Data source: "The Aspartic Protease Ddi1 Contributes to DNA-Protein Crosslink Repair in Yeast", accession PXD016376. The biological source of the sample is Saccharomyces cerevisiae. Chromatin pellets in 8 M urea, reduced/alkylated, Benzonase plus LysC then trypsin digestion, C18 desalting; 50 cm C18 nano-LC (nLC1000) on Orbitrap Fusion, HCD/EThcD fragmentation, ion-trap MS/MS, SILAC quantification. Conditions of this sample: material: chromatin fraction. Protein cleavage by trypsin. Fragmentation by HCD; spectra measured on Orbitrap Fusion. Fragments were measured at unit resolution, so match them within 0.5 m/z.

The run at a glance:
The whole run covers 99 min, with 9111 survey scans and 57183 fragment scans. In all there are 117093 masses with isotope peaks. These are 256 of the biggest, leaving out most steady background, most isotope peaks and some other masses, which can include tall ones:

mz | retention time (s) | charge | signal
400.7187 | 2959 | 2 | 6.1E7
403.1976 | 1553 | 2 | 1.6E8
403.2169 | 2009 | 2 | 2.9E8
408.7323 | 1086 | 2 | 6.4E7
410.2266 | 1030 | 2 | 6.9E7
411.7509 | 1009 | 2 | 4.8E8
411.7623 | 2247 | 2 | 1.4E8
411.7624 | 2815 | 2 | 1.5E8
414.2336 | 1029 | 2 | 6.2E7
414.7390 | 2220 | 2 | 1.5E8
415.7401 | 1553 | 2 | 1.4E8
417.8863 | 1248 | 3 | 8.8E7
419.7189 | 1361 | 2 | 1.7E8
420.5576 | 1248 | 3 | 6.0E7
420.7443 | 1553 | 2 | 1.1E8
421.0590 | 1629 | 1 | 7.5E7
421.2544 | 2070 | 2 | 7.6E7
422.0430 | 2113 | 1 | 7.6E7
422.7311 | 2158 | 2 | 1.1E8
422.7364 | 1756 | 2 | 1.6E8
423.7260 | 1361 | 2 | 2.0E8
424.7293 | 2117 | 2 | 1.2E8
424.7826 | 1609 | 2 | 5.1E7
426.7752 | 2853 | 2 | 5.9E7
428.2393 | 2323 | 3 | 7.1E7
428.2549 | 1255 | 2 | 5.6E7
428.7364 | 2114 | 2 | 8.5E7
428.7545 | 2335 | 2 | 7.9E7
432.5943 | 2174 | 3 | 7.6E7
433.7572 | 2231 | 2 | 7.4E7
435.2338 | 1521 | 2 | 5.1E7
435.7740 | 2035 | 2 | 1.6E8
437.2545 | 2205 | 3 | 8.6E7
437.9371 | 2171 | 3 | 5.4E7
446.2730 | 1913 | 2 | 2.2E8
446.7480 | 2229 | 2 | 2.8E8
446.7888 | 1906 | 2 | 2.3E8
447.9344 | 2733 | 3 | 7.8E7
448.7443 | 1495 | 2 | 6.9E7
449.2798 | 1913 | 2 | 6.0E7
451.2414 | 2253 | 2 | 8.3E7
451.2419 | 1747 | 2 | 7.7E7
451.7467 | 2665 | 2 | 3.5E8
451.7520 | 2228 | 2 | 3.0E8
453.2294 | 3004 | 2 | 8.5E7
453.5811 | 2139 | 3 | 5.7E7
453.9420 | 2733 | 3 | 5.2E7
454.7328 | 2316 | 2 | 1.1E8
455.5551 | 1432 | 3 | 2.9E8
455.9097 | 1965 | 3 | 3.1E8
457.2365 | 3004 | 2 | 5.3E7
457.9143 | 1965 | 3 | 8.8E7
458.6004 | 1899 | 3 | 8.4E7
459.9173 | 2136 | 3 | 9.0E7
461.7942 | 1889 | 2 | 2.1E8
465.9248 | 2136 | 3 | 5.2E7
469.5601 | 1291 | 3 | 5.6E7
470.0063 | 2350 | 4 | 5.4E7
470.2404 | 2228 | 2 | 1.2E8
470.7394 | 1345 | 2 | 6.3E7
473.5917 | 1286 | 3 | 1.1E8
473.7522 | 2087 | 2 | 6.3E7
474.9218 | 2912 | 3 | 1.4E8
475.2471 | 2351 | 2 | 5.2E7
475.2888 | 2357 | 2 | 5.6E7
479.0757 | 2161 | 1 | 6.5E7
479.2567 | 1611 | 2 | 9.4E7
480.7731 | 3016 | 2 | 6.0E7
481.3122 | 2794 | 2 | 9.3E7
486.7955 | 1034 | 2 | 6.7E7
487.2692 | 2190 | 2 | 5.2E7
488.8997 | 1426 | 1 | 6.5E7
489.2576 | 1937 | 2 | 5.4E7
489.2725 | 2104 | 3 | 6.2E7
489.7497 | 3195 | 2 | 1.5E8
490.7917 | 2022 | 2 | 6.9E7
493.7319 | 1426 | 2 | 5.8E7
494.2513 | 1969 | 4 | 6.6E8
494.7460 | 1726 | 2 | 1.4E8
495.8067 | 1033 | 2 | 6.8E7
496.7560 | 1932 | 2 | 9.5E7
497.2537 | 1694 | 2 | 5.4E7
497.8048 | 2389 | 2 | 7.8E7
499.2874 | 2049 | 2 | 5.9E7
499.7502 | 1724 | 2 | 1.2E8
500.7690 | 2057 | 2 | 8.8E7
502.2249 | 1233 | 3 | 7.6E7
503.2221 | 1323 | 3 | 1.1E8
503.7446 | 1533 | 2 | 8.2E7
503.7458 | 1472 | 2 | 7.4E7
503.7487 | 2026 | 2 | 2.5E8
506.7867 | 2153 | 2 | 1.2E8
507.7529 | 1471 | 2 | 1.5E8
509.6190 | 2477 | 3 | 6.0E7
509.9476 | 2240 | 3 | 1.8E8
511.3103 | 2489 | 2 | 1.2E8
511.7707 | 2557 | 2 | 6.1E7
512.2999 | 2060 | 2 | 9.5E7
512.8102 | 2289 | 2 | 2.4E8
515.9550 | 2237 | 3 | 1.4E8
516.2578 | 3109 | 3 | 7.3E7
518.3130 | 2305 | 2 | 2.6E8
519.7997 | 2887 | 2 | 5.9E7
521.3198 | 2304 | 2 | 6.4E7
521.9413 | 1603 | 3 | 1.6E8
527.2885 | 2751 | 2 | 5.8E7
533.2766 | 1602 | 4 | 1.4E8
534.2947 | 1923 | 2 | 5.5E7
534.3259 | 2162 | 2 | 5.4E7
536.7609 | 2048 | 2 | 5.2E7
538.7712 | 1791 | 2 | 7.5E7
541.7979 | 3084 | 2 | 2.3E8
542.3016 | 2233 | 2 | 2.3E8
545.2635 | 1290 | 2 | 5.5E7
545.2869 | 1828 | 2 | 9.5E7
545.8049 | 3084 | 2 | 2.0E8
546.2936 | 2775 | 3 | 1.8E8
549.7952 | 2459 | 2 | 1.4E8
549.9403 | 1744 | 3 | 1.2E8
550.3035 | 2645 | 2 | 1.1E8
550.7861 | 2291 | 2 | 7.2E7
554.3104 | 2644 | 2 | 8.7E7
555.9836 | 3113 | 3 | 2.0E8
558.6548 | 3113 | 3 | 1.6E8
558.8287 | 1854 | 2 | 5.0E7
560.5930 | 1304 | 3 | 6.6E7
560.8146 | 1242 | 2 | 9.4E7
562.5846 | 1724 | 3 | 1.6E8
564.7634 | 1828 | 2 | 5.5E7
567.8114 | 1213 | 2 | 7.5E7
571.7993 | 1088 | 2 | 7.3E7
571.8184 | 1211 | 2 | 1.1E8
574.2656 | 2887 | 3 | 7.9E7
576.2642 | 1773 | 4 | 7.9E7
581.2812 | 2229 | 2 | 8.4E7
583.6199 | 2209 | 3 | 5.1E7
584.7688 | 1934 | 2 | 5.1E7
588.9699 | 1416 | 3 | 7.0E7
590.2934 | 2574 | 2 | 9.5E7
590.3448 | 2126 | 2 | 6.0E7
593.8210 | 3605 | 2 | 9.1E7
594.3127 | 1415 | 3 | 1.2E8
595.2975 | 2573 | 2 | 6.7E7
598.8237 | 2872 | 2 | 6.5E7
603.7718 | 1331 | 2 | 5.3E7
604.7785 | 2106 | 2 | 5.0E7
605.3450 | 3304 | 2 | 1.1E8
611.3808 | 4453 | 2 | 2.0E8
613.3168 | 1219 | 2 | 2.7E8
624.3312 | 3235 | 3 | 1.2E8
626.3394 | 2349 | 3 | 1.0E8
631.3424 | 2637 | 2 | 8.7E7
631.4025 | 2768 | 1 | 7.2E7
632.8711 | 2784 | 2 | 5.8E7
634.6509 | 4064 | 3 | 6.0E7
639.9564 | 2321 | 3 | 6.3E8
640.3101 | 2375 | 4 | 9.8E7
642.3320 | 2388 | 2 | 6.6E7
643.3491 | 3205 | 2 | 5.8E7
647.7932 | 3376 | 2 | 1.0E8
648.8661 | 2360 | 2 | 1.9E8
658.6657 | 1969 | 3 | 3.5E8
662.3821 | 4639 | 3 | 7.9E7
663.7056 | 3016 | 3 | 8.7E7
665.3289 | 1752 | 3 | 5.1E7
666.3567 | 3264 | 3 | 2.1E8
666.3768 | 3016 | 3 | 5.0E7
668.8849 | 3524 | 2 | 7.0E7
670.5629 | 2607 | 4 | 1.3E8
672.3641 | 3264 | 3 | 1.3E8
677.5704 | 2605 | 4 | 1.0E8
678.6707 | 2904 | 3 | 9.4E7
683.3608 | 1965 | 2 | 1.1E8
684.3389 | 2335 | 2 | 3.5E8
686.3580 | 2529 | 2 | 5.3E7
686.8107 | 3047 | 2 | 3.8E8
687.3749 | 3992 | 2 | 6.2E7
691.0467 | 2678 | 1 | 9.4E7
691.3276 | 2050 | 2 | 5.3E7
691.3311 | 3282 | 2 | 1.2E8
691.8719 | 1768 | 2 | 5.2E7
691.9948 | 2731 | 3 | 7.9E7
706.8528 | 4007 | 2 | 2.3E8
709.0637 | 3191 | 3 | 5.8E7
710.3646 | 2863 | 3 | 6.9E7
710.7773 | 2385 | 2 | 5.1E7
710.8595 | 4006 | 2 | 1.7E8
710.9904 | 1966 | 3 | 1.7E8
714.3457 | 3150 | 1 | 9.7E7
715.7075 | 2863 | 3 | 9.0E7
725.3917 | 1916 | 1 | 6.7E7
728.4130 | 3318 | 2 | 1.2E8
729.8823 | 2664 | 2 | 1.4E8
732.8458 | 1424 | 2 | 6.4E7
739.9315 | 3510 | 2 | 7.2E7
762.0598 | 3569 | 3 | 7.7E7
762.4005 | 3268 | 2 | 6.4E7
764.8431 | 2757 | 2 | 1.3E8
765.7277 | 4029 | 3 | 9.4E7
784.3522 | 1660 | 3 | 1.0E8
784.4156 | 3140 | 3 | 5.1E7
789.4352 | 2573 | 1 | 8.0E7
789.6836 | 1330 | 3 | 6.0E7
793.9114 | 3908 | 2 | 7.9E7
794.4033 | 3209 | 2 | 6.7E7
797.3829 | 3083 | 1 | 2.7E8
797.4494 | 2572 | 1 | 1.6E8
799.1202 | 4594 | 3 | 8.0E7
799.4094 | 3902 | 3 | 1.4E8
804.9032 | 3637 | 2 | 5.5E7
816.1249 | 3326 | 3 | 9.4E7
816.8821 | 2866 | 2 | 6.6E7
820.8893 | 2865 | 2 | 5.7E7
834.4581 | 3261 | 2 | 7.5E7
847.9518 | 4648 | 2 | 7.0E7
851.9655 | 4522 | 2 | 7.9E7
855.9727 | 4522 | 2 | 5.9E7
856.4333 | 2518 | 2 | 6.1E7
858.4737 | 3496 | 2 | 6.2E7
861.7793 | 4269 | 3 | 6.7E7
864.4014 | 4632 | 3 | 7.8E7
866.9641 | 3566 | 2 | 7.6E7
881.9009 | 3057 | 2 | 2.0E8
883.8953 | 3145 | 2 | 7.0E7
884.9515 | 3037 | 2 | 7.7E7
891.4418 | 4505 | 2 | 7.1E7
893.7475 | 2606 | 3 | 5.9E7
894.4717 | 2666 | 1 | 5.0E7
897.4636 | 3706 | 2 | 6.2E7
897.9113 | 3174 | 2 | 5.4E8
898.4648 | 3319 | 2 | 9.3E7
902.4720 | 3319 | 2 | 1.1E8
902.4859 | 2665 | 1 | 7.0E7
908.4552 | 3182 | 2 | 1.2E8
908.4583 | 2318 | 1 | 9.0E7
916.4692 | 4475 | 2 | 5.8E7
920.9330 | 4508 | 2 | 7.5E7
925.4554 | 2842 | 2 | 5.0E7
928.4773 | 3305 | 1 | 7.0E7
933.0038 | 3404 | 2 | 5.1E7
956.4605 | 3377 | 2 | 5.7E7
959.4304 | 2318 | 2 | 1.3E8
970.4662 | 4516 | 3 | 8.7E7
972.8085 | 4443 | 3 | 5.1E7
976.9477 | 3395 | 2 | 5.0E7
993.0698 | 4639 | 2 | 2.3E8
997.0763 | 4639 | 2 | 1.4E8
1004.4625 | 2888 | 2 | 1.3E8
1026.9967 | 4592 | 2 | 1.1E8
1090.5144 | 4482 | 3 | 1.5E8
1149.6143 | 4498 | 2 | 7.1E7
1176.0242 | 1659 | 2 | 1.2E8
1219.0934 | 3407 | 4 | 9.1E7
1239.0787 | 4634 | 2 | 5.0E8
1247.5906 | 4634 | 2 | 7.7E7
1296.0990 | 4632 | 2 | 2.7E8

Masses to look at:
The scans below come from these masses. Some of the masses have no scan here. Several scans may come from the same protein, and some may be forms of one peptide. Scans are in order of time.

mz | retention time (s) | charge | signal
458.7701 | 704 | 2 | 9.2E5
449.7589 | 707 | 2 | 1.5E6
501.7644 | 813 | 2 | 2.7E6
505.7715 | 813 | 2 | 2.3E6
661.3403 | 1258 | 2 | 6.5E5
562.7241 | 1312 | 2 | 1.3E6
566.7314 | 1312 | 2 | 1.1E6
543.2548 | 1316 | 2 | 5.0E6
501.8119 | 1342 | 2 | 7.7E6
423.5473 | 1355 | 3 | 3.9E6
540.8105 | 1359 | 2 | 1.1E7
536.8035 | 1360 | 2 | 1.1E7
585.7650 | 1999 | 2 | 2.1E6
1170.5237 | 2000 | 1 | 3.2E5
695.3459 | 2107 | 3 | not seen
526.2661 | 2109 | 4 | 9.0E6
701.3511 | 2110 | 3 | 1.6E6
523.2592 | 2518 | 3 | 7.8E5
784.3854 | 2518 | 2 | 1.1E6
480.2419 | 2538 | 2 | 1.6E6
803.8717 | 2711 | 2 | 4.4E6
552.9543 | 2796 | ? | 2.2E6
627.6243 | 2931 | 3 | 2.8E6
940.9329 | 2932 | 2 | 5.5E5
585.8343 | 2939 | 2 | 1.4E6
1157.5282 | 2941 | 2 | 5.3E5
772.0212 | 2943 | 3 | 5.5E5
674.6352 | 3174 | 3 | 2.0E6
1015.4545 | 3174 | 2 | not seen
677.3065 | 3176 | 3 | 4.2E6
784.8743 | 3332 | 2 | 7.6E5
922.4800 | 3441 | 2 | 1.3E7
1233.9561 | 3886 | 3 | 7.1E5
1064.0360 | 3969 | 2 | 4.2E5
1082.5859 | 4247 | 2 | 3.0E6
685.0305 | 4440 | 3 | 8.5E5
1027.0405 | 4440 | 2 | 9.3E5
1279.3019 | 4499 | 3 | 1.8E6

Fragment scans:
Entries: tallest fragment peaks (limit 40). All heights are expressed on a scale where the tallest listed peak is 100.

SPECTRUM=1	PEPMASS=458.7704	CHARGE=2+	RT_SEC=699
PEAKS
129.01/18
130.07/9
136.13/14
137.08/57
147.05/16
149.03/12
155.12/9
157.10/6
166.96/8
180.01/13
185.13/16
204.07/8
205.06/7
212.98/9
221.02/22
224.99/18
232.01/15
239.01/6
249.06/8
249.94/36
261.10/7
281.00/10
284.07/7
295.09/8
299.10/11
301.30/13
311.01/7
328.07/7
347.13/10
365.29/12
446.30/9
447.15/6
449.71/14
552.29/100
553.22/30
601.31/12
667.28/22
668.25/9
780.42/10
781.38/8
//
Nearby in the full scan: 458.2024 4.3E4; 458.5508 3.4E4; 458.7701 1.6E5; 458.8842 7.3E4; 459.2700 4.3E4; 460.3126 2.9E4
Proposed peptide: K(+8.01)LDPNVGR(+10.01)
Confidence in the match: firm, 99%
Fragment assignments: y1 at 185.13 | b3-H2O at 347.13 | b3 at 365.29 | prec-H2O²⁺ at 449.71 | y5 at 552.29 | y5 iso1 at 553.22 | y6 at 667.28 | y6 iso1 at 668.25 | y7 at 780.42

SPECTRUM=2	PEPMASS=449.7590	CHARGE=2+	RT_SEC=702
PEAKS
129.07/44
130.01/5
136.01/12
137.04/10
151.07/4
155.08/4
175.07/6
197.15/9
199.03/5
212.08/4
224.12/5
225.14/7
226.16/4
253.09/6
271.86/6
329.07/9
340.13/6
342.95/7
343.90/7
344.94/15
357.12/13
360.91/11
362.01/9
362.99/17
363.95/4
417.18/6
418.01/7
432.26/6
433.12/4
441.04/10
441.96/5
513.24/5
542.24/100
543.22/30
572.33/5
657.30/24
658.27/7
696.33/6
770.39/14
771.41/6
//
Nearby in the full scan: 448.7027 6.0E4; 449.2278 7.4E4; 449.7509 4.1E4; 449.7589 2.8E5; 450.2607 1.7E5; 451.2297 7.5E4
Proposed peptide: KLDPNVGR
Confidence in the match: firm, 98%
Fragment assignments: y1 at 175.07 | b2-H2O at 224.12 | b2-NH3 at 225.14 | y6²⁺ or a3 at 329.07 | b3-NH3 at 340.13 | b3 at 357.12 | prec-H2O²⁺ at 441.04 | y5 at 542.24 | y5 iso1 at 543.22 | y6 at 657.30 | y6 iso1 at 658.27 | a7 at 696.33 | y7 at 770.39 | y7 iso1 at 771.41

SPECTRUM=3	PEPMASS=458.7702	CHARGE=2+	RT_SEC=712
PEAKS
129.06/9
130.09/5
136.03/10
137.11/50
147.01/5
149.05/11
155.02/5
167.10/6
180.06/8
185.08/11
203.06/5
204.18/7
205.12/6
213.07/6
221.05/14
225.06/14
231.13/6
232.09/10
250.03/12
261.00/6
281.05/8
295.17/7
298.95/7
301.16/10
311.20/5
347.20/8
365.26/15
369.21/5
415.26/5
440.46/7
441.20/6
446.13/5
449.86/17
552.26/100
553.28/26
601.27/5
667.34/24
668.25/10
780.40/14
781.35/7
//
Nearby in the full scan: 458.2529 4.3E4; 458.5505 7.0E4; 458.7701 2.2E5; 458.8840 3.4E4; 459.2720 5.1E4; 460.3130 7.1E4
The same precursor as scan 1 and at about the same time. The peaks in common include scan 1's b3, y1, y5, y6 and y7.
Proposed peptide: K(+8.01)LDPNVGR(+10.01)
Confidence in the match: firm, 99%
Fragment assignments: y1-H2O at 167.10 | y1 at 185.08 | y2-NH3 at 225.06 | b2-H2O at 232.09 | b2 at 250.03 | b3-H2O at 347.20 | b3 at 365.26 | prec-H2O²⁺ at 449.86 | y5 at 552.26 | y5 iso1 at 553.28 | y6 at 667.34 | y6 iso1 at 668.25 | y7 at 780.40 | y7 iso1 at 781.35

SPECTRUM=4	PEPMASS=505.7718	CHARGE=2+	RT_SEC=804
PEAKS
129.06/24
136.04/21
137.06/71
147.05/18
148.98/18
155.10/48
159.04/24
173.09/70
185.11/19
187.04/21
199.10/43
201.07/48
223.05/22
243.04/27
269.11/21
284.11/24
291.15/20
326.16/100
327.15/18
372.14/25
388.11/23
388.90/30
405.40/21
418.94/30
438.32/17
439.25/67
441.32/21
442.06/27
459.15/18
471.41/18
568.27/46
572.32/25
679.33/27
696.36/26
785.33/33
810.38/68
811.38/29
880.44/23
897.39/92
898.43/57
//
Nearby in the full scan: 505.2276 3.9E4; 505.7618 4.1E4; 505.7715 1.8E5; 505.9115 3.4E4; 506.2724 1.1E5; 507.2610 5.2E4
Proposed peptide: LSNQEIGNK(+8.01)
Confidence in the match: firm, 99%
Fragment assignments: y1-H2O at 137.06 | y1 at 155.10 | a2 at 173.09 | b2 at 201.07 | y2 at 269.11 | y3 at 326.16 | y4 at 439.25 | y5 at 568.27 | b5 at 572.32 | y6-NH3 at 679.33 | y6 at 696.36 | y7 at 810.38 | y7 iso1 at 811.38 | y8-NH3 at 880.44 | y8 at 897.39 | y8 iso1 at 898.43

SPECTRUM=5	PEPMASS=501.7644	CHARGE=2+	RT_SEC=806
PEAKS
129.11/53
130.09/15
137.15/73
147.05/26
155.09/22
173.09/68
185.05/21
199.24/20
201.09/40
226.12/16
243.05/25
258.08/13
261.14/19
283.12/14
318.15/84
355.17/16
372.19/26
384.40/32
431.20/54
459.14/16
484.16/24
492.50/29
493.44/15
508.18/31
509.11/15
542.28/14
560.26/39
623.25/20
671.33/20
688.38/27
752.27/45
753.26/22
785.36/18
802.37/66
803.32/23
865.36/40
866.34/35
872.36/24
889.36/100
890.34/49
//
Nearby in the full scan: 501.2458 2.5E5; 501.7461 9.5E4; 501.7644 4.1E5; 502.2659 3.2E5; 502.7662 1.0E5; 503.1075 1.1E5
Compared with scan 4, the neutral mass is about 8.01 Da lighter. Shared peaks include scan 4's b2. Shifted by that mass: scan 4's y1 to 147.05, y2 to 261.14, y3 to 318.15, y4 to 431.20, y5 to 560.26.
Proposed peptide: LSNQEIGNK
Confidence in the match: firm, 99%
Fragment assignments: y1-H2O at 129.11 | y1 at 147.05 | a2 at 173.09 | b2 at 201.09 | y2-H2O at 243.05 | y2 at 261.14 | y3 at 318.15 | y4 at 431.20 | y5-H2O at 542.28 | y5 at 560.26 | y6-NH3 at 671.33 | y6 at 688.38 | y7-NH3 at 785.36 | y7 at 802.37 | y7 iso1 at 803.32 | y8-NH3 at 872.36 | y8 at 889.36 | y8 iso1 at 890.34

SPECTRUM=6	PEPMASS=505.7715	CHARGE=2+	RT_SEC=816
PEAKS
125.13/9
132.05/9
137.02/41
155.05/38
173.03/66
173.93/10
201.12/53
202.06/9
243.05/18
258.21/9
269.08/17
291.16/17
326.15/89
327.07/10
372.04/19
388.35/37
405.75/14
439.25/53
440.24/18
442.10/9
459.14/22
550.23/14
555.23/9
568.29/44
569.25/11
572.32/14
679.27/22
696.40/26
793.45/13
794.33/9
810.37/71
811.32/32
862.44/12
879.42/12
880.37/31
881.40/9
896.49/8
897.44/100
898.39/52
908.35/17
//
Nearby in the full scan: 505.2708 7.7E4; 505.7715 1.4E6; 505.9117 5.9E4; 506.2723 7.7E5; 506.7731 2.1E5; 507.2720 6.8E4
The same precursor as scan 4 and at about the same time. Recurring here: that scan's y1, y2, y3, y4, y5, y6, y7 and y8.
Proposed peptide: LSNQEIGNK(+8.01)
Confidence in the match: firm, 99%
Fragment assignments: y1-H2O at 137.02 | y1 at 155.05 | a2 at 173.03 | b2 at 201.12 | y2 at 269.08 | y3 at 326.15 | y7²⁺ at 405.75 | y4 at 439.25 | y4 iso1 at 440.24 | y5-H2O at 550.23 | b5-NH3 at 555.23 | y5 at 568.29 | y5 iso1 at 569.25 | b5 at 572.32 | y6 at 696.40 | y7-NH3 at 793.45 | y7 at 810.37 | y7 iso1 at 811.32 | y8-H2O at 879.42 | y8-NH3 at 880.37 | y8-NH3 iso1 at 881.40 | y8 at 897.44 | y8 iso1 at 898.39

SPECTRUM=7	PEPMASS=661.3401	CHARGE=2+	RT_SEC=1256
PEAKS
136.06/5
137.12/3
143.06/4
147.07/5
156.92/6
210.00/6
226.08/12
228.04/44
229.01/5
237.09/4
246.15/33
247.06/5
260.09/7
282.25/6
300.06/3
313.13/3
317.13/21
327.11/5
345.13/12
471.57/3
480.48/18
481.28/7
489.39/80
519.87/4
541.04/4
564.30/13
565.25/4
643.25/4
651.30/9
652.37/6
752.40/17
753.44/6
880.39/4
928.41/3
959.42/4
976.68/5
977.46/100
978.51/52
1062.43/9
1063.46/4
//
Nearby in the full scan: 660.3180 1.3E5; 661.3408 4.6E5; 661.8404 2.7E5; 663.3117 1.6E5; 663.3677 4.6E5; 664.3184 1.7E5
Proposed peptide: SSAVPQTSPGQPR(+10.01)
Confidence in the match: firm, 99%
Fragment assignments: a2 at 147.07 | b2-H2O at 156.92 | b3-H2O at 228.04 | b3 at 246.15 | y2 at 282.25 | a4 at 317.13 | b4-H2O at 327.11 | b4 at 345.13 | y9-H2O²⁺ at 480.48 | y9²⁺ at 489.39 | y5 at 564.30 | y5 iso1 at 565.25 | a7 at 643.25 | y6 at 651.30 | y7 at 752.40 | y7 iso1 at 753.44 | y8 at 880.39 | y9-H2O at 959.42 | y9 at 977.46 | y9 iso1 at 978.51

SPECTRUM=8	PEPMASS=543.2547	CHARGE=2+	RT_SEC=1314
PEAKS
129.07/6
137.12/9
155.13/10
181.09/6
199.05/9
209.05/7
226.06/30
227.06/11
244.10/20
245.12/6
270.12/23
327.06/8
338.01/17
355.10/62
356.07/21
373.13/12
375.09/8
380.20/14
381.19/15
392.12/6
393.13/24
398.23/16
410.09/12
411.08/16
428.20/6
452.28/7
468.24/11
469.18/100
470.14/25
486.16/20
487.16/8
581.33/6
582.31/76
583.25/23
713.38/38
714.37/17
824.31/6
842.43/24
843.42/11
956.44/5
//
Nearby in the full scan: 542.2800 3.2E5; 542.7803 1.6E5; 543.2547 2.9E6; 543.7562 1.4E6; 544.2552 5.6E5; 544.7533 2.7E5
Proposed peptide: ENEMLAQDK(+8.01)
Confidence in the match: firm, 99%
Fragment assignments: y1-H2O at 137.12 | y1 at 155.13 | b2-H2O at 226.06 | b2 at 244.10 | y2 at 270.12 | b3-H2O at 355.10 | b3 at 373.13 | y3-H2O at 380.20 | y3-NH3 at 381.19 | y3 at 398.23 | y4-NH3 at 452.28 | y4 at 469.18 | y4 iso1 at 470.14 | b4-H2O at 486.16 | y5 at 582.31 | y5 iso1 at 583.25 | y6 at 713.38 | y6 iso1 at 714.37 | y7-H2O at 824.31 | y7 at 842.43 | y7 iso1 at 843.42 | y8 at 956.44

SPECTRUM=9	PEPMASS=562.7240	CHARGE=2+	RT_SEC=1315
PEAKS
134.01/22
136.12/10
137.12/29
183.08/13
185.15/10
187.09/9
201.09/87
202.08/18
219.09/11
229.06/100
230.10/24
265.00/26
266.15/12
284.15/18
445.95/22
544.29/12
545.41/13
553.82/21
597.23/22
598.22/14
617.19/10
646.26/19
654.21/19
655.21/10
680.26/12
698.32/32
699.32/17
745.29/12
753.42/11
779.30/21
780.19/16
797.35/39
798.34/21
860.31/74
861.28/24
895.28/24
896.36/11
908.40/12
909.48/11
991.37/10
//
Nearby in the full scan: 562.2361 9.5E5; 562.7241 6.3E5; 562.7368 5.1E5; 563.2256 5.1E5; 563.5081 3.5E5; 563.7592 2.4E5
Proposed peptide: KDTEGDVDMD
Confidence in the match: firm, 99%
Fragment assignments: y1 at 134.01 | y2 at 265.00 | prec-H2O²⁺ at 553.82 | b6 at 646.26 | b7 at 745.29 | y7 at 780.19 | b8 at 860.31 | b8 iso1 at 861.28 | b9 at 991.37

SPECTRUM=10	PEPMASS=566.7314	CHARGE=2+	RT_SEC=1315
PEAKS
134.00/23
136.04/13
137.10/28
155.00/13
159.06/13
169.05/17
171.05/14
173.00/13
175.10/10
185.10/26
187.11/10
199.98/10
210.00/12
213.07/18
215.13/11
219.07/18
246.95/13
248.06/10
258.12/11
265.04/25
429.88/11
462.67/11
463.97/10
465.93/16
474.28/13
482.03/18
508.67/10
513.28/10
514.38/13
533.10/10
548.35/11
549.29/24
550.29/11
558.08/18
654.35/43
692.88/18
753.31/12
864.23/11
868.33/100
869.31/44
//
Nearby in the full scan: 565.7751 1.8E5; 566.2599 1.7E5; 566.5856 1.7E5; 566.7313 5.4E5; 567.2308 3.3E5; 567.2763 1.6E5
Against scan 9, this peptide measures about 8.01 Da heavier. Shared peaks include that scan's y1 and y2. Moved by the same mass: that scan's b6 to 654.35, b7 to 753.31, b8 to 868.33.
Proposed peptide: K(+8.01)DTEGDVDMD
Confidence in the match: firm, 99%
Fragment assignments: y1 at 134.00 | y2 at 265.04 | b6 at 654.35 | b7 at 753.31 | b8 at 868.33 | b8 iso1 at 869.31

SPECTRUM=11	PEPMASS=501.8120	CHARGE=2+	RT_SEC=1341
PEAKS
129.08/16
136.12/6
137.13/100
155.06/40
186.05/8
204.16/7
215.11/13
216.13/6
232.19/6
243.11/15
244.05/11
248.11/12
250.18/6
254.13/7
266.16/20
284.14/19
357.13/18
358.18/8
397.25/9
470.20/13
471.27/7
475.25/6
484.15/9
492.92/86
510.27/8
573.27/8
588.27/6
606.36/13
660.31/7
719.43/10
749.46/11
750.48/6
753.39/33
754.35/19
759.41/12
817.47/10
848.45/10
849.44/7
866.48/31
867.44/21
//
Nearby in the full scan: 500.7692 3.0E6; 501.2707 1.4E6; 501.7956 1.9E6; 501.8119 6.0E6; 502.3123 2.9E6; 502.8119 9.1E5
Proposed peptide: K(+8.01)LNELIEK(+8.01)
Confidence in the match: firm, 99%
Fragment assignments: y1-H2O at 137.13 | y1 at 155.06 | b2-H2O at 232.19 | b2 at 250.18 | y2-H2O at 266.16 | y2 at 284.14 | y3 at 397.25 | b4-H2O at 475.25 | prec-H2O²⁺ at 492.92 | y4 at 510.27 | b5-H2O at 588.27 | b5 at 606.36 | b6 at 719.43 | y6 at 753.39 | y6 iso1 at 754.35 | b7 at 848.45 | y7 at 866.48 | y7 iso1 at 867.44

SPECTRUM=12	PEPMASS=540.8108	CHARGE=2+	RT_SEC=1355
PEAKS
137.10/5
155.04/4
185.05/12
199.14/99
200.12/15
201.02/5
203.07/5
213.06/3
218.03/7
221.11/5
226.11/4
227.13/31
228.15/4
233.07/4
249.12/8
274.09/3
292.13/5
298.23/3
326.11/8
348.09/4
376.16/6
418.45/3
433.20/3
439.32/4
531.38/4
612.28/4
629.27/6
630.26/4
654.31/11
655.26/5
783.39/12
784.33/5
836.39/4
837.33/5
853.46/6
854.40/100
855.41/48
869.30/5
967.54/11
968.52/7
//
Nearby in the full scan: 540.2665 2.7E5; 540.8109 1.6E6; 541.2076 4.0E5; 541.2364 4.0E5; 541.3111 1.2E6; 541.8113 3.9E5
Proposed peptide: IIAENTNVAK(+8.01)
Confidence in the match: firm, 99%
Fragment assignments: y1-H2O at 137.10 | y1 at 155.04 | a2 at 199.14 | y2 at 226.11 | b2 at 227.13 | b3 at 298.23 | y4 at 439.32 | y6 at 654.31 | y6 iso1 at 655.26 | y7 at 783.39 | y7 iso1 at 784.33 | y8-H2O at 836.39 | y8 at 854.40 | y9 at 967.54 | y9 iso1 at 968.52

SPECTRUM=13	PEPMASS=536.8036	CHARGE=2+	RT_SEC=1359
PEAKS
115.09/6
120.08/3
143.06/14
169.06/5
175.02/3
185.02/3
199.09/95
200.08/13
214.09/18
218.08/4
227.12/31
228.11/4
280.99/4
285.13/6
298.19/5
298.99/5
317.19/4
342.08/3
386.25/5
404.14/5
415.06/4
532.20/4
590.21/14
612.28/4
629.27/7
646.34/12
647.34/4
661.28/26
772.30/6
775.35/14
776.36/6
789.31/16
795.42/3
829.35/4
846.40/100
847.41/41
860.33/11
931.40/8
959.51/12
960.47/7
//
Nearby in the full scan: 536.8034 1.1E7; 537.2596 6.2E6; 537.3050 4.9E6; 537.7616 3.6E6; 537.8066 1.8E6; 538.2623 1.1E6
Compared with scan 12, the neutral mass is about 8.01 Da lighter. Recurring here: that scan's b2 and b3. Shifted by that mass: that scan's y2 to 218.08, y6 to 646.34, y7 to 775.35, y8 to 846.40, y9 to 959.51.
Proposed peptide: IIAENTNVAK
Confidence in the match: firm, 99%
Fragment assignments: a2 at 199.09 | y2 at 218.08 | b2 at 227.12 | b3 at 298.19 | y3 at 317.19 | y5 at 532.20 | y6-NH3 at 629.27 | y6 at 646.34 | y6 iso1 at 647.34 | y7 at 775.35 | y7 iso1 at 776.36 | y8-NH3 at 829.35 | y8 at 846.40 | y8 iso1 at 847.41 | y9 at 959.51 | y9 iso1 at 960.47

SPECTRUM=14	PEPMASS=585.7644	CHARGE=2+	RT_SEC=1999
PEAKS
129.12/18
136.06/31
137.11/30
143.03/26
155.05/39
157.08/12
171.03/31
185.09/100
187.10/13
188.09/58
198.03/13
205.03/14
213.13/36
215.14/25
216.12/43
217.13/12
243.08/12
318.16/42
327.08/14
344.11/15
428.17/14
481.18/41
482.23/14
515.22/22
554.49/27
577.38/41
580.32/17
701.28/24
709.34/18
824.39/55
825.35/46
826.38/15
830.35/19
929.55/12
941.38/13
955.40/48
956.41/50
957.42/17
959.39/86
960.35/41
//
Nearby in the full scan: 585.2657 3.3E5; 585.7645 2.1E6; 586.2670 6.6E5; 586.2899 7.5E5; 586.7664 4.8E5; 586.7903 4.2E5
Proposed peptide: NTMDEVYYK(+8.01)
Confidence in the match: firm, 99%
Fragment assignments: imm Y at 136.06 | y1 at 155.05 | a2 at 188.09 | b2-H2O at 198.03 | b2 at 216.12 | y2 at 318.16 | y3 at 481.18 | y3 iso1 at 482.23 | y4 at 580.32 | y5 at 709.34 | y6 at 824.39 | y7 at 955.40

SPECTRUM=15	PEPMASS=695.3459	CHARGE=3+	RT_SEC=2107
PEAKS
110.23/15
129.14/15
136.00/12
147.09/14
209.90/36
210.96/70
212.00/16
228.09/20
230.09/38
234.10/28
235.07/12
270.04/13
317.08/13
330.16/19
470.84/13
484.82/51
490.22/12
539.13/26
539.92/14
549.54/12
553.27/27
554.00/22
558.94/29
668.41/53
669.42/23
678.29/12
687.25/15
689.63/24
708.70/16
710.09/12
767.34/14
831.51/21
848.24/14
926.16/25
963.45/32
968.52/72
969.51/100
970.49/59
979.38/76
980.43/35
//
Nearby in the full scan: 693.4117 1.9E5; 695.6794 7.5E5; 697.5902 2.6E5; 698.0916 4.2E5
Proposed peptide: RIIGLDYHHPDFEQESK
Confidence in the match: firm, 99%
Fragment assignments: a1 or y1-H2O at 129.14 | imm Y at 136.00 | y1 at 147.09 | y2 at 234.10 | b2 at 270.04 | b8²⁺ at 484.82 | y8²⁺ at 490.22 | b5 or b9²⁺ at 553.27 | y9²⁺ at 558.94 | b6 at 668.41 | b6 iso1 at 669.42 | prec-H2O³⁺ at 689.63 | y11²⁺ at 708.70 | y6 at 767.34 | b7 at 831.51 | b15²⁺ at 926.16 | b8 at 968.52 | b16²⁺ at 969.51 | y8 at 979.38 | y8 iso1 at 980.43

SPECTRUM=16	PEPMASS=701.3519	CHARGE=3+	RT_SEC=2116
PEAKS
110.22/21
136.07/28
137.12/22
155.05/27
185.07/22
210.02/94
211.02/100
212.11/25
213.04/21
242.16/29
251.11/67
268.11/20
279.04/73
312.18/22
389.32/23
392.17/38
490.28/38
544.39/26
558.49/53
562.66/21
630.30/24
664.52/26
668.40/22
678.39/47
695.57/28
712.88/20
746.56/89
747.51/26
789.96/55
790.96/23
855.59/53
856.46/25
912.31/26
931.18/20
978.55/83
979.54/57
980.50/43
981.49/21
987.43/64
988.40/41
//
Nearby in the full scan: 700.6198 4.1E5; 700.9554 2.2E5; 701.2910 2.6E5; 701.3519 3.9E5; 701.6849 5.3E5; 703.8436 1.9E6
Proposed peptide: R(+10.01)IIGLDYHHPDFEQESK(+8.01)
Confidence in the match: firm, 99%
Fragment assignments: imm H at 110.22 | imm Y at 136.07 | y1 at 155.05 | y2 at 242.16 | b9²⁺ at 558.49 | y9²⁺ at 562.66 | b11²⁺ at 664.52 | b6 at 678.39 | prec-H2O³⁺ at 695.57 | y11²⁺ at 712.88 | y14²⁺ at 855.59 | y15²⁺ at 912.31 | b15²⁺ at 931.18 | b8 at 978.55 | b8 iso1 at 979.54 | y8 at 987.43 | y8 iso1 at 988.40

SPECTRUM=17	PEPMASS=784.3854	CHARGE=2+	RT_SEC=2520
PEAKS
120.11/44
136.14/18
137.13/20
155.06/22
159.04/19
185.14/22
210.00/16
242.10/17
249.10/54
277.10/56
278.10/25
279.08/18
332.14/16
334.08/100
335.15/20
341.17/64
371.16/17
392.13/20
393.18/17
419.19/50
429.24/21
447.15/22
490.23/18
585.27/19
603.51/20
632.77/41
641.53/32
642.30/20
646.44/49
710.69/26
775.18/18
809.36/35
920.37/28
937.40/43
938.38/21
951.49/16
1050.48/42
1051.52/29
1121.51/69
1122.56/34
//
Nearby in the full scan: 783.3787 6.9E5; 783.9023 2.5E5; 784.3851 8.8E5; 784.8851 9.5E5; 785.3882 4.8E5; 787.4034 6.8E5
Proposed peptide: FEGIAIQSHEDWK(+8.01)
Confidence in the match: firm, 99%
Fragment assignments: y1-H2O at 137.13 | y1 at 155.06 | imm W at 159.04 | a2 at 249.10 | b2 at 277.10 | b3 at 334.08 | y2 at 341.17 | a4 at 419.19 | b4-H2O at 429.24 | b4 at 447.15 | a5 at 490.23 | y4 at 585.27 | y11²⁺ at 646.44 | prec-H2O²⁺ at 775.18 | y6 at 809.36 | y7-NH3 at 920.37 | y7 at 937.40 | y7 iso1 at 938.38 | y8 at 1050.48 | y8 iso1 at 1051.52 | y9 at 1121.51 | y9 iso1 at 1122.56

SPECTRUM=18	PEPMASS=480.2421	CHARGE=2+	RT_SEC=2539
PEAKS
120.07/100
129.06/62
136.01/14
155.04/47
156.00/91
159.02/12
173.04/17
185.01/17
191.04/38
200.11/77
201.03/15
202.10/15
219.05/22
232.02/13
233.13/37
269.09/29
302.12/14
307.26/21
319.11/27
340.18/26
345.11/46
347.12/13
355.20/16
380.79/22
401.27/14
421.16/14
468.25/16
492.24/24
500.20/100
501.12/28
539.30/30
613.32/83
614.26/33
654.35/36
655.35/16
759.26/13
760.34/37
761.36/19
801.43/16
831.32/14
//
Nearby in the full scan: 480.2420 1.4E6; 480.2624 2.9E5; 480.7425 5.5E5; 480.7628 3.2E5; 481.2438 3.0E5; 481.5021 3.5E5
Proposed peptide: GAAFIC(+57.02)AIH
Confidence in the match: firm, 99%
Fragment assignments: imm F at 120.07 | b2 at 129.06 | y1 at 156.00 | b3 at 200.11 | y2 at 269.09 | y5²⁺ at 307.26 | a4 at 319.11 | y3 at 340.18 | b4 at 347.12 | y6²⁺ at 380.79 | y4 at 500.20 | y4 iso1 at 501.12 | y5 at 613.32 | y5 iso1 at 614.26 | y6 at 760.34 | y6 iso1 at 761.36 | y7 at 831.32

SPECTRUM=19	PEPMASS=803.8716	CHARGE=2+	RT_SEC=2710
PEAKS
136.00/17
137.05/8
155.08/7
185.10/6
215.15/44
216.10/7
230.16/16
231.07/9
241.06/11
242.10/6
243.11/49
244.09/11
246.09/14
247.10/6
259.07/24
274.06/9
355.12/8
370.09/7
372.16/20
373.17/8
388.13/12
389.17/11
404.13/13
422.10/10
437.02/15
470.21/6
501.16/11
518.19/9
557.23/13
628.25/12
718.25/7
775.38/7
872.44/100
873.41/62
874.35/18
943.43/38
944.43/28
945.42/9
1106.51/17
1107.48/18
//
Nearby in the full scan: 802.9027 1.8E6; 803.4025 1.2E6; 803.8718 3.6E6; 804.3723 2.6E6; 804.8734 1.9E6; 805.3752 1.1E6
Proposed peptide: LEEEYAPFASDAEK(+8.01)
Confidence in the match: firm, 99%
Fragment assignments: imm Y at 136.00 | y1 at 155.08 | a2 at 215.15 | b2 at 243.11 | y3 at 355.12 | b3 at 372.16 | y7²⁺ at 388.13 | y8²⁺ at 437.02 | y4 at 470.21 | b4 at 501.16 | y5 at 557.23 | y6 at 628.25 | b6-NH3 at 718.25 | y7 at 775.38 | y8 at 872.44 | y8 iso1 at 873.41 | y9 at 943.43 | y9 iso1 at 944.43 | y10 at 1106.51

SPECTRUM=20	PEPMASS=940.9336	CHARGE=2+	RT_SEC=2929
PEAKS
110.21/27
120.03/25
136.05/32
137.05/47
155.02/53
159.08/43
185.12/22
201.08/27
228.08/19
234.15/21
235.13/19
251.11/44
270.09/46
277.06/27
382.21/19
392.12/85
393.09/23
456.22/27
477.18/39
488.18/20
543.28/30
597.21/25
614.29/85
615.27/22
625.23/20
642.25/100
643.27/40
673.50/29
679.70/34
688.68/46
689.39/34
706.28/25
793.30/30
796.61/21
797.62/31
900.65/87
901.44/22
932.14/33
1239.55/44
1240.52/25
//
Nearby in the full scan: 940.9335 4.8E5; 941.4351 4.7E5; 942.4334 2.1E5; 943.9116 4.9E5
Proposed peptide: FEDIHPYSVSYSWDK(+8.01)
Confidence in the match: firm, 99%
Fragment assignments: imm H at 110.21 | imm Y at 136.05 | y1-H2O at 137.05 | y1 at 155.02 | imm W at 159.08 | y2 at 270.09 | b2 at 277.06 | b3 at 392.12 | b3 iso1 at 393.09 | y3 at 456.22 | a4 at 477.18 | b4-NH3 at 488.18 | y4 at 543.28 | a5 at 614.29 | b5-NH3 at 625.23 | b5 at 642.25 | b5 iso1 at 643.27 | y11²⁺ at 688.68 | y5 at 706.28 | y6 at 793.30 | prec-H2O²⁺ at 932.14 | y10 at 1239.55 | y10 iso1 at 1240.52

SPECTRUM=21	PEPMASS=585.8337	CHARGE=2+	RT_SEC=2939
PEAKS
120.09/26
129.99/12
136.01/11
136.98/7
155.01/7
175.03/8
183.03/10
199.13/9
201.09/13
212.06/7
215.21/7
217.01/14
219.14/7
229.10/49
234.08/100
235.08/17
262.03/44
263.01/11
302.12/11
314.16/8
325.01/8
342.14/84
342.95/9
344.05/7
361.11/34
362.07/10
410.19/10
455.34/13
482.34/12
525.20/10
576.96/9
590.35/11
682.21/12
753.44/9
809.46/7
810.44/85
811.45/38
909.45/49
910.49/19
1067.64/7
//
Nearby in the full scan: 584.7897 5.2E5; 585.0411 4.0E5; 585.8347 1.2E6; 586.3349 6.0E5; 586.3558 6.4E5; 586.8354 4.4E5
Proposed peptide: NFVGAAETIIK(+8.01)
Confidence in the match: firm, 99%
Fragment assignments: imm F at 120.09 | y1 at 155.01 | a2 at 234.08 | b2 at 262.03 | y6²⁺ at 342.14 | b3 at 361.11 | b3 iso1 at 362.07 | y9²⁺ at 455.34 | y4 at 482.34 | prec-H2O²⁺ at 576.96 | y6 at 682.21 | y7 at 753.44 | y8 at 810.44 | y8 iso1 at 811.45 | y9 at 909.45 | y9 iso1 at 910.49

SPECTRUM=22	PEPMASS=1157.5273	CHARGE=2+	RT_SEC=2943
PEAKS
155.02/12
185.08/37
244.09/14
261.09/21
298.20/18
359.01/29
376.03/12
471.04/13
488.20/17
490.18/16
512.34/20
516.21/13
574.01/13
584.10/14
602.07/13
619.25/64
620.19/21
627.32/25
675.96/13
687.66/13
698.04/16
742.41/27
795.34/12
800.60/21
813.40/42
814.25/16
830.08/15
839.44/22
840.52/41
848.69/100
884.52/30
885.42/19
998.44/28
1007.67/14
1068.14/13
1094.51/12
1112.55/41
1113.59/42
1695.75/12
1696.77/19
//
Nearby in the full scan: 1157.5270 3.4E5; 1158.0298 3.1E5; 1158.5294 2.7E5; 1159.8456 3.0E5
Proposed peptide: MEDNEPSATNINNAADDTILR(+10.01)
Confidence in the match: firm, 99%
Fragment assignments: y1 at 185.08 | b2-NH3 at 244.09 | b2 at 261.09 | y2 at 298.20 | b3 at 376.03 | b4 at 490.18 | y4 at 512.34 | b5-NH3 at 602.07 | b5 at 619.25 | b5 iso1 at 620.19 | y5 at 627.32 | y6 at 742.41 | y7-H2O at 795.34 | y7 at 813.40 | y7 iso1 at 814.25 | y16-H2O²⁺ at 839.44 | y16²⁺ at 848.69 | y8 at 884.52 | y8 iso1 at 885.42 | y9 at 998.44 | y10-H2O at 1094.51 | y10 at 1112.55 | y16 at 1695.75

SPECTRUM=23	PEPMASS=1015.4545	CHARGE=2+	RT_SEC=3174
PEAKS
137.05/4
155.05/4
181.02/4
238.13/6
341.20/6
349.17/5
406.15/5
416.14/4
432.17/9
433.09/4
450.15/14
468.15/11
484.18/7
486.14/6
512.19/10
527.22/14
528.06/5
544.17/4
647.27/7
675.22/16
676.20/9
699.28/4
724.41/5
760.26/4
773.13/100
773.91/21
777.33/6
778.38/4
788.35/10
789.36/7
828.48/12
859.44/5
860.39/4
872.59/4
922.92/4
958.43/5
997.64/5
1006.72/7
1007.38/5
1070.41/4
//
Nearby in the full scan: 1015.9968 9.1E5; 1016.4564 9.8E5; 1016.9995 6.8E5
Proposed peptide: MGADHYIATLEEGDWGEK(+8.01)
Confidence in the match: firm, 99%
Fragment assignments: y1-H2O at 137.05 | y1 at 155.05 | y3 at 341.20 | a5 at 484.18 | b5 at 512.19 | y4 at 527.22 | y4 iso1 at 528.06 | a6 at 647.27 | b6 at 675.22 | y6 at 699.28 | a7 at 760.26 | b7 at 788.35 | y7 or y14²⁺ at 828.48 | b8 at 859.44 | y9 at 1070.41

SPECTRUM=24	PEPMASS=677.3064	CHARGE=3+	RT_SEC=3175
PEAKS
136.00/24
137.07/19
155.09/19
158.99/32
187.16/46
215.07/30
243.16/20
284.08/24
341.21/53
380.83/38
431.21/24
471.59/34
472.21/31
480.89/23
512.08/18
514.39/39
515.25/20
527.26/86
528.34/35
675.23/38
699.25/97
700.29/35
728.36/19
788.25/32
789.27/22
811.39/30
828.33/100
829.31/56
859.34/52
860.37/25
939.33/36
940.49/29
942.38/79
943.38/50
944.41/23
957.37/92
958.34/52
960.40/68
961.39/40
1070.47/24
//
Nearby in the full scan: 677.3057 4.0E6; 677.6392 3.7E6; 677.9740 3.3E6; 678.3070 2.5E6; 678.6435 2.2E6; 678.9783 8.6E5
The same neutral mass as scan 23, at another charge and at about the same time. Shared peaks include that scan's b6, b7, b8, y1, y3, y4, y6 and y9.
Proposed peptide: MGADHYIATLEEGDWGEK(+8.01)
Confidence in the match: firm, 99%
Fragment assignments: imm Y at 136.00 | y1 at 155.09 | imm W at 158.99 | y2 at 284.08 | y3 at 341.21 | b9²⁺ at 480.89 | b5 at 512.08 | y4 at 527.26 | y4 iso1 at 528.34 | b6 at 675.23 | y6 at 699.25 | y6 iso1 at 700.29 | b7 at 788.25 | y7-NH3 at 811.39 | y7 at 828.33 | y7 iso1 at 829.31 | b8 at 859.34 | b8 iso1 at 860.37 | y8 at 957.37 | y8 iso1 at 958.34 | b9 at 960.40 | b9 iso1 at 961.39 | y9 at 1070.47

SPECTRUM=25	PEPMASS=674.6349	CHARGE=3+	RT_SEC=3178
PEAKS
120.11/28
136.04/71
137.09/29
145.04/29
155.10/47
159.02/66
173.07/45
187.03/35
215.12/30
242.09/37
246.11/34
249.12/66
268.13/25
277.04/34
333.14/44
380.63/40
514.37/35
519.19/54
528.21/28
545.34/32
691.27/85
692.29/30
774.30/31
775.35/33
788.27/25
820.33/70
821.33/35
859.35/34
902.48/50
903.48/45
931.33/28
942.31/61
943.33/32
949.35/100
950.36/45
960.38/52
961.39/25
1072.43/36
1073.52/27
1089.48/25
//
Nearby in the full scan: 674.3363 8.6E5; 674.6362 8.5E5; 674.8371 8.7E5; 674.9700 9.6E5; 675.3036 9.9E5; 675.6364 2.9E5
Compared with scan 23, this peptide measures about 8.01 Da lighter. The peaks in common include that scan's b7 and b8. Moved by the same mass: scan 23's y3 to 333.14, y4 to 519.19, y6 to 691.27.
Proposed peptide: MGADHYIATLEEGDWGEK
Confidence in the match: good, 90%
Fragment assignments: imm Y at 136.04 | imm W at 159.02 | b3-H2O at 242.09 | y3 at 333.14 | y4 at 519.19 | b10-H2O²⁺ at 528.21 | y6 at 691.27 | y6 iso1 at 692.29 | b7 at 788.27 | y7 at 820.33 | y7 iso1 at 821.33 | b8 at 859.35 | y8-H2O at 931.33 | y8 at 949.35 | y8 iso1 at 950.36 | b9 at 960.38 | b9 iso1 at 961.39

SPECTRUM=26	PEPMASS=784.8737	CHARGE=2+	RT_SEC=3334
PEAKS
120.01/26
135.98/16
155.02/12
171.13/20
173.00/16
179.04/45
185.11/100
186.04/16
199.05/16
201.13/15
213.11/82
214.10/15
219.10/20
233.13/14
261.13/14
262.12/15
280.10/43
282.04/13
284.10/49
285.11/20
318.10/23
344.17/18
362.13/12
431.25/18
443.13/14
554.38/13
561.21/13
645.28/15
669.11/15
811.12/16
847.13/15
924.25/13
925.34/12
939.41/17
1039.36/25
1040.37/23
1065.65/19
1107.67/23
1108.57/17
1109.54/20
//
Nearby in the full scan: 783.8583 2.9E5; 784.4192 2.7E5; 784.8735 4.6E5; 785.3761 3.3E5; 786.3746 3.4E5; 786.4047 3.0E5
Proposed peptide: IVAFVDIGHSSYTC(+57.02)
Confidence in the match: firm, 99%
Fragment assignments: imm F at 120.01 | imm Y at 135.98 | y1 at 179.04 | a2 at 185.11 | b2 at 213.11 | y2-H2O at 262.12 | y2 at 280.10 | b3 at 284.10 | b4 at 431.25 | y3 at 443.13 | b6 at 645.28 | y7 at 811.12 | y8 at 924.25 | y9 at 1039.36

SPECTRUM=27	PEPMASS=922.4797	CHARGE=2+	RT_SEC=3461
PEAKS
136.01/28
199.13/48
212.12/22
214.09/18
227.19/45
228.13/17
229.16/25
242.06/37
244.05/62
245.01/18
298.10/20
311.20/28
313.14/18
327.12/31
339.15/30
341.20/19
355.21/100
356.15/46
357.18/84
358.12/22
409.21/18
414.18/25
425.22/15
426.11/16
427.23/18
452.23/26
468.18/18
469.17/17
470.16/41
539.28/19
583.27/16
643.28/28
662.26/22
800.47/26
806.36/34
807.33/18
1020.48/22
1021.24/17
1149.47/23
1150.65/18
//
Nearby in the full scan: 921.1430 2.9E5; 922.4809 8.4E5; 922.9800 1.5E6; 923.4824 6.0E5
Proposed peptide: ENILIGDSNIIESYQK(+8.01)
Confidence in the match: fair, 70%
Other candidates: something unlisted, speculative, 30%
Fragment assignments: imm Y at 136.01 | b2 at 244.05 | b3-H2O at 339.15 | b3 at 357.18 | b3 iso1 at 358.12 | b4-H2O at 452.23 | b4 at 470.16 | b5 at 583.27 | y5 at 662.26

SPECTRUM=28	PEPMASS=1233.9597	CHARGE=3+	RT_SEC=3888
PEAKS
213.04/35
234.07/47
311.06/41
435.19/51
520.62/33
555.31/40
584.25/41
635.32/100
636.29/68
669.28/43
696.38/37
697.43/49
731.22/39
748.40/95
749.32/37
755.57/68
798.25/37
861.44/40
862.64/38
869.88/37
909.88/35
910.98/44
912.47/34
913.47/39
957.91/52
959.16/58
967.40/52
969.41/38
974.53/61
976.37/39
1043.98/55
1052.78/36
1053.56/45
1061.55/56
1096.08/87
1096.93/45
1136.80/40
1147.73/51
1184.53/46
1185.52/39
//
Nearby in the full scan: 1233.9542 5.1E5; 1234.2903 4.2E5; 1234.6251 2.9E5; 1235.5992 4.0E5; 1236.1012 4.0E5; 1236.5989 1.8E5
Proposed peptide: ALLHFNSEGTNPNNPSGSLLNESTTELLLSNTVSK at M+1
Confidence in the match: fair, 80%
Other candidates: something unlisted, speculative, 20%
Fragment assignments: y2 at 234.07 | b4 at 435.19 | y6 at 635.32 | b6 at 696.38 | y7 at 748.40 | y7 iso1 at 749.32 | b14²⁺ at 755.57 | y8 at 861.44 | b8 at 912.47 | b9 at 969.41 | y9 at 974.53 | b19²⁺ at 976.37 | y21²⁺ at 1096.08 | b11 at 1184.53 | b11 iso1 at 1185.52

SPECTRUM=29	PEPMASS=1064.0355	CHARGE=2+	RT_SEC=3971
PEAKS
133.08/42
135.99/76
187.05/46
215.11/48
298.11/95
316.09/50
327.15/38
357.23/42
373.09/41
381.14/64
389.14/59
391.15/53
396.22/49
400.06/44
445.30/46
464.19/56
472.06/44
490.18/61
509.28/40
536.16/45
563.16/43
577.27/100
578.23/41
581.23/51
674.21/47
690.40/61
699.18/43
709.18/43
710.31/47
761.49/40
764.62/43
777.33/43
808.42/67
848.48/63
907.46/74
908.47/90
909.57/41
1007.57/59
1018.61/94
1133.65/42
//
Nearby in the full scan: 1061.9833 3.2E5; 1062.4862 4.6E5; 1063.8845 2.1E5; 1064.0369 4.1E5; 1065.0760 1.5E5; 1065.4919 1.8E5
Proposed peptide: YGC(+57.02)TVQVVSDGLSAISTLEK
Confidence in the match: firm, 99%
Fragment assignments: b3 at 381.14 | y3 at 389.14 | b4-H2O at 464.19 | y4 at 490.18 | y5 at 577.27 | y5 iso1 at 578.23 | b5 at 581.23 | y6 at 690.40 | b6 at 709.18 | y7 at 761.49 | b7 at 808.42 | y8 at 848.48 | b8 at 907.46 | y10 at 1018.61 | y11 at 1133.65

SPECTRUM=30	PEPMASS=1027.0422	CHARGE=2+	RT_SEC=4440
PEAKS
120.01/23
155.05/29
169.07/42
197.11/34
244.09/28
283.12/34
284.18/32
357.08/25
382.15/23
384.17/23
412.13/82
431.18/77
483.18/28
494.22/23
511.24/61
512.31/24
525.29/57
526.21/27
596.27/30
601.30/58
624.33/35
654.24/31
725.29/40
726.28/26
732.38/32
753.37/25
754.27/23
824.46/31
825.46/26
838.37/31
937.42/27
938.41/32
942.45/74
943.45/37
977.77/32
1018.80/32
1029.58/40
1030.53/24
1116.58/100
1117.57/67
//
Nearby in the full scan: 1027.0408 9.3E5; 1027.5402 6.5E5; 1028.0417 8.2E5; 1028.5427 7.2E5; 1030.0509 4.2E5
Proposed peptide: VPANEIEAISSPLMGIFEK(+8.01)
Confidence in the match: firm, 99%
Fragment assignments: imm F at 120.01 | y1 at 155.05 | a2 at 169.07 | b2 at 197.11 | y2 at 284.18 | b4 at 382.15 | y3 at 431.18 | a5 at 483.18 | b5-NH3 at 494.22 | b5 at 511.24 | b5 iso1 at 512.31 | a6 at 596.27 | y5 at 601.30 | b6 at 624.33 | y6 at 732.38 | b7 at 753.37 | b8 at 824.46 | b9 at 937.42 | y8 at 942.45 | y8 iso1 at 943.45 | y18²⁺ at 977.77 | y9 at 1029.58 | y9 iso1 at 1030.53 | y10 at 1116.58 | y10 iso1 at 1117.57

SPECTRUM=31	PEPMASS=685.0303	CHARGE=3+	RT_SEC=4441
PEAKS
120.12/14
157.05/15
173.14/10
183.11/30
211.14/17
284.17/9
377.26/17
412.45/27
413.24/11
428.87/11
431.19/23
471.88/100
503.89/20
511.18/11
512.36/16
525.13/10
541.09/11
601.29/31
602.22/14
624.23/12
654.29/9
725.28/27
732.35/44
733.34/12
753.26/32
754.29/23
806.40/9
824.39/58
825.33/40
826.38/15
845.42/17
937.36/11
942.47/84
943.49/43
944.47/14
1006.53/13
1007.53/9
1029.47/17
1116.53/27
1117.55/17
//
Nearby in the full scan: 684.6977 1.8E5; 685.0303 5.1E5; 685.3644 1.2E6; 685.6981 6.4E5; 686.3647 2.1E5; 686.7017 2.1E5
Same neutral mass as scan 30, at another charge and at about the same time. The peaks in common include scan 30's b9, y2, y3, y5, y6, y8, y9 and y10.
Proposed peptide: VPANEIEAISSPLMGIFEK(+8.01)
Confidence in the match: firm, 99%
Fragment assignments: imm F at 120.12 | y2 at 284.17 | b7²⁺ at 377.26 | y3 at 431.19 | y8²⁺ at 471.88 | b10-H2O²⁺ at 503.89 | b5 at 511.18 | y5 at 601.29 | y5 iso1 at 602.22 | b6 at 624.23 | y6 at 732.35 | y6 iso1 at 733.34 | b7 at 753.26 | b8-H2O at 806.40 | b8 at 824.39 | b8 iso1 at 825.33 | y7 at 845.42 | b9 at 937.36 | y8 at 942.47 | y8 iso1 at 943.49 | y9 at 1029.47 | y10 at 1116.53 | y10 iso1 at 1117.55

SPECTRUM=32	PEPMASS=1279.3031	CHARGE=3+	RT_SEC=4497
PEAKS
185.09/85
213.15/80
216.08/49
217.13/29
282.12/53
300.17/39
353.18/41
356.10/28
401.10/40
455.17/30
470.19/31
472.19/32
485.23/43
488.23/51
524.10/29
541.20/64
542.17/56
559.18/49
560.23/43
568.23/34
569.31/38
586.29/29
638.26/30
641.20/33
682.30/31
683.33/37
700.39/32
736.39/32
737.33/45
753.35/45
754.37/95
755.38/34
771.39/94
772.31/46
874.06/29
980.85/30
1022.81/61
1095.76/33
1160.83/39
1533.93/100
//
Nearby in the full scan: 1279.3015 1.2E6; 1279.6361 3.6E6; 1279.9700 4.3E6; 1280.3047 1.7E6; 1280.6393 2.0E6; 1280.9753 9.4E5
Proposed peptide: VLSANTNAPFSVESVMNDVDVSSQLSREELEELVK
Confidence in the match: good, 90%
Fragment assignments: a2 at 185.09 | b2 at 213.15 | b3-H2O at 282.12 | b3 at 300.17 | b4-H2O at 353.18 | b5 at 485.23 | y4 at 488.23 | b6-NH3 at 569.31 | b6 at 586.29 | b7-H2O at 682.30 | b7-NH3 at 683.33 | b7 at 700.39 | b8-H2O at 753.35 | b8-NH3 at 754.37 | b8-NH3 iso1 at 755.38 | b8 at 771.39 | b8 iso1 at 772.31 | y17²⁺ at 980.85 | y27³⁺ at 1022.81 | b21²⁺ at 1095.76 | y20²⁺ at 1160.83

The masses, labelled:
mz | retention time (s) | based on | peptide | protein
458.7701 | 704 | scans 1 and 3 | K(+8.01)LDPNVGR(+10.01) | MBF1
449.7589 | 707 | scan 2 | KLDPNVGR | MBF1
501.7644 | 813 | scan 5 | LSNQEIGNK | PAA1
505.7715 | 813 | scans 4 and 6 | LSNQEIGNK(+8.01) | PAA1
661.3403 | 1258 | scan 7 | SSAVPQTSPGQPR(+10.01) | CDC14
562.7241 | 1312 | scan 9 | KDTEGDVDMD | SSE1
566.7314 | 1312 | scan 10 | K(+8.01)DTEGDVDMD | SSE1
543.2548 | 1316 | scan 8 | ENEMLAQDK(+8.01) | SSE1
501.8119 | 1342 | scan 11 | K(+8.01)LNELIEK(+8.01) | SSE1
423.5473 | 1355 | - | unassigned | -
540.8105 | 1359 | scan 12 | IIAENTNVAK(+8.01) | PAA1
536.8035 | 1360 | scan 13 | IIAENTNVAK | PAA1
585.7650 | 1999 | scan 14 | NTMDEVYYK(+8.01) | GDI1
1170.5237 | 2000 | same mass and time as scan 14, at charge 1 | NTMDEVYYK(+8.01) | GDI1
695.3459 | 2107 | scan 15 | RIIGLDYHHPDFEQESK | SSE1
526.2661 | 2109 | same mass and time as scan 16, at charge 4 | R(+10.01)IIGLDYHHPDFEQESK(+8.01) | SSE1
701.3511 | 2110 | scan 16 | R(+10.01)IIGLDYHHPDFEQESK(+8.01) | SSE1
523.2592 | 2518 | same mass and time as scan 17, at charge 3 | FEGIAIQSHEDWK(+8.01) | ADH6
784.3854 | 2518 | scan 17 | FEGIAIQSHEDWK(+8.01) | ADH6
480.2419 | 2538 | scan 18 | GAAFIC(+57.02)AIH | SSE1 (or a close relative)
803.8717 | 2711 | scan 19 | LEEEYAPFASDAEK(+8.01) | SSE1
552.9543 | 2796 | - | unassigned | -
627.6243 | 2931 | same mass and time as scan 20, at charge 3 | FEDIHPYSVSYSWDK(+8.01) | SSE1
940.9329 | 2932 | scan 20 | FEDIHPYSVSYSWDK(+8.01) | SSE1
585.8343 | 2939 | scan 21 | NFVGAAETIIK(+8.01) | CDC14
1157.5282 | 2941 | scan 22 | MEDNEPSATNINNAADDTILR(+10.01) | CDC14
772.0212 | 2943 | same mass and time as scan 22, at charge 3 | MEDNEPSATNINNAADDTILR(+10.01) | CDC14
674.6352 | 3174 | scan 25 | MGADHYIATLEEGDWGEK | ADH6
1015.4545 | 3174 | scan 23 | MGADHYIATLEEGDWGEK(+8.01) | ADH6
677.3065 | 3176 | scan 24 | MGADHYIATLEEGDWGEK(+8.01) | ADH6
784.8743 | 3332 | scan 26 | IVAFVDIGHSSYTC(+57.02) | SSE1
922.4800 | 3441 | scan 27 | ENILIGDSNIIESYQK(+8.01) (uncertain) | SEC5, if the peptide is right
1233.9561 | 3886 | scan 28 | ALLHFNSEGTNPNNPSGSLLNESTTELLLSNTVSK at M+1 (uncertain) | SKN7, if the peptide is right
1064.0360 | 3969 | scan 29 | YGC(+57.02)TVQVVSDGLSAISTLEK | SKN7
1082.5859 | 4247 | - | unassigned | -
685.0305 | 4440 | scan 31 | VPANEIEAISSPLMGIFEK(+8.01) | GDI1
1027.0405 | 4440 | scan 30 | VPANEIEAISSPLMGIFEK(+8.01) | GDI1
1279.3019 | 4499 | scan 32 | VLSANTNAPFSVESVMNDVDVSSQLSREELEELVK | SSE1

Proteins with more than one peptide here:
- Scans 4, 5, 6, 12 and 13: 2 peptides of Polyamine N-acetyltransferase 1 (PAA1, Q12447). These scans cover residues 131-139 and 159-168 of its 191 residues.
- Scans 7, 21 and 22: 3 peptides of Tyrosine-protein phosphatase CDC14 (CDC14, Q00684). These scans cover residues 264-274, 422-434 and 500-520 of its 551 residues.
- Scans 8, 9, 10, 11, 15, 16, 18, 19, 20, 26 and 32: 9 peptides of Heat shock protein homolog SSE1 (SSE1, P32589). These scans cover residues 70-86, 198-211, 277-311, 375-383, 394-408, 546-562, 585-598 and 684-693 of its 693 residues. 1 of the peptides could also come from a close relative.
- Scans 14, 30 and 31: 2 peptides of Rab GDP-dissociation inhibitor (GDI1, P39958). These scans cover residues 127-145 and 174-182 of its 451 residues.
- Scans 17, 23, 24 and 25: 2 peptides of NADP-dependent alcohol dehydrogenase 6 (ADH6, Q04894). These scans cover residues 7-19 and 222-239 of its 360 residues.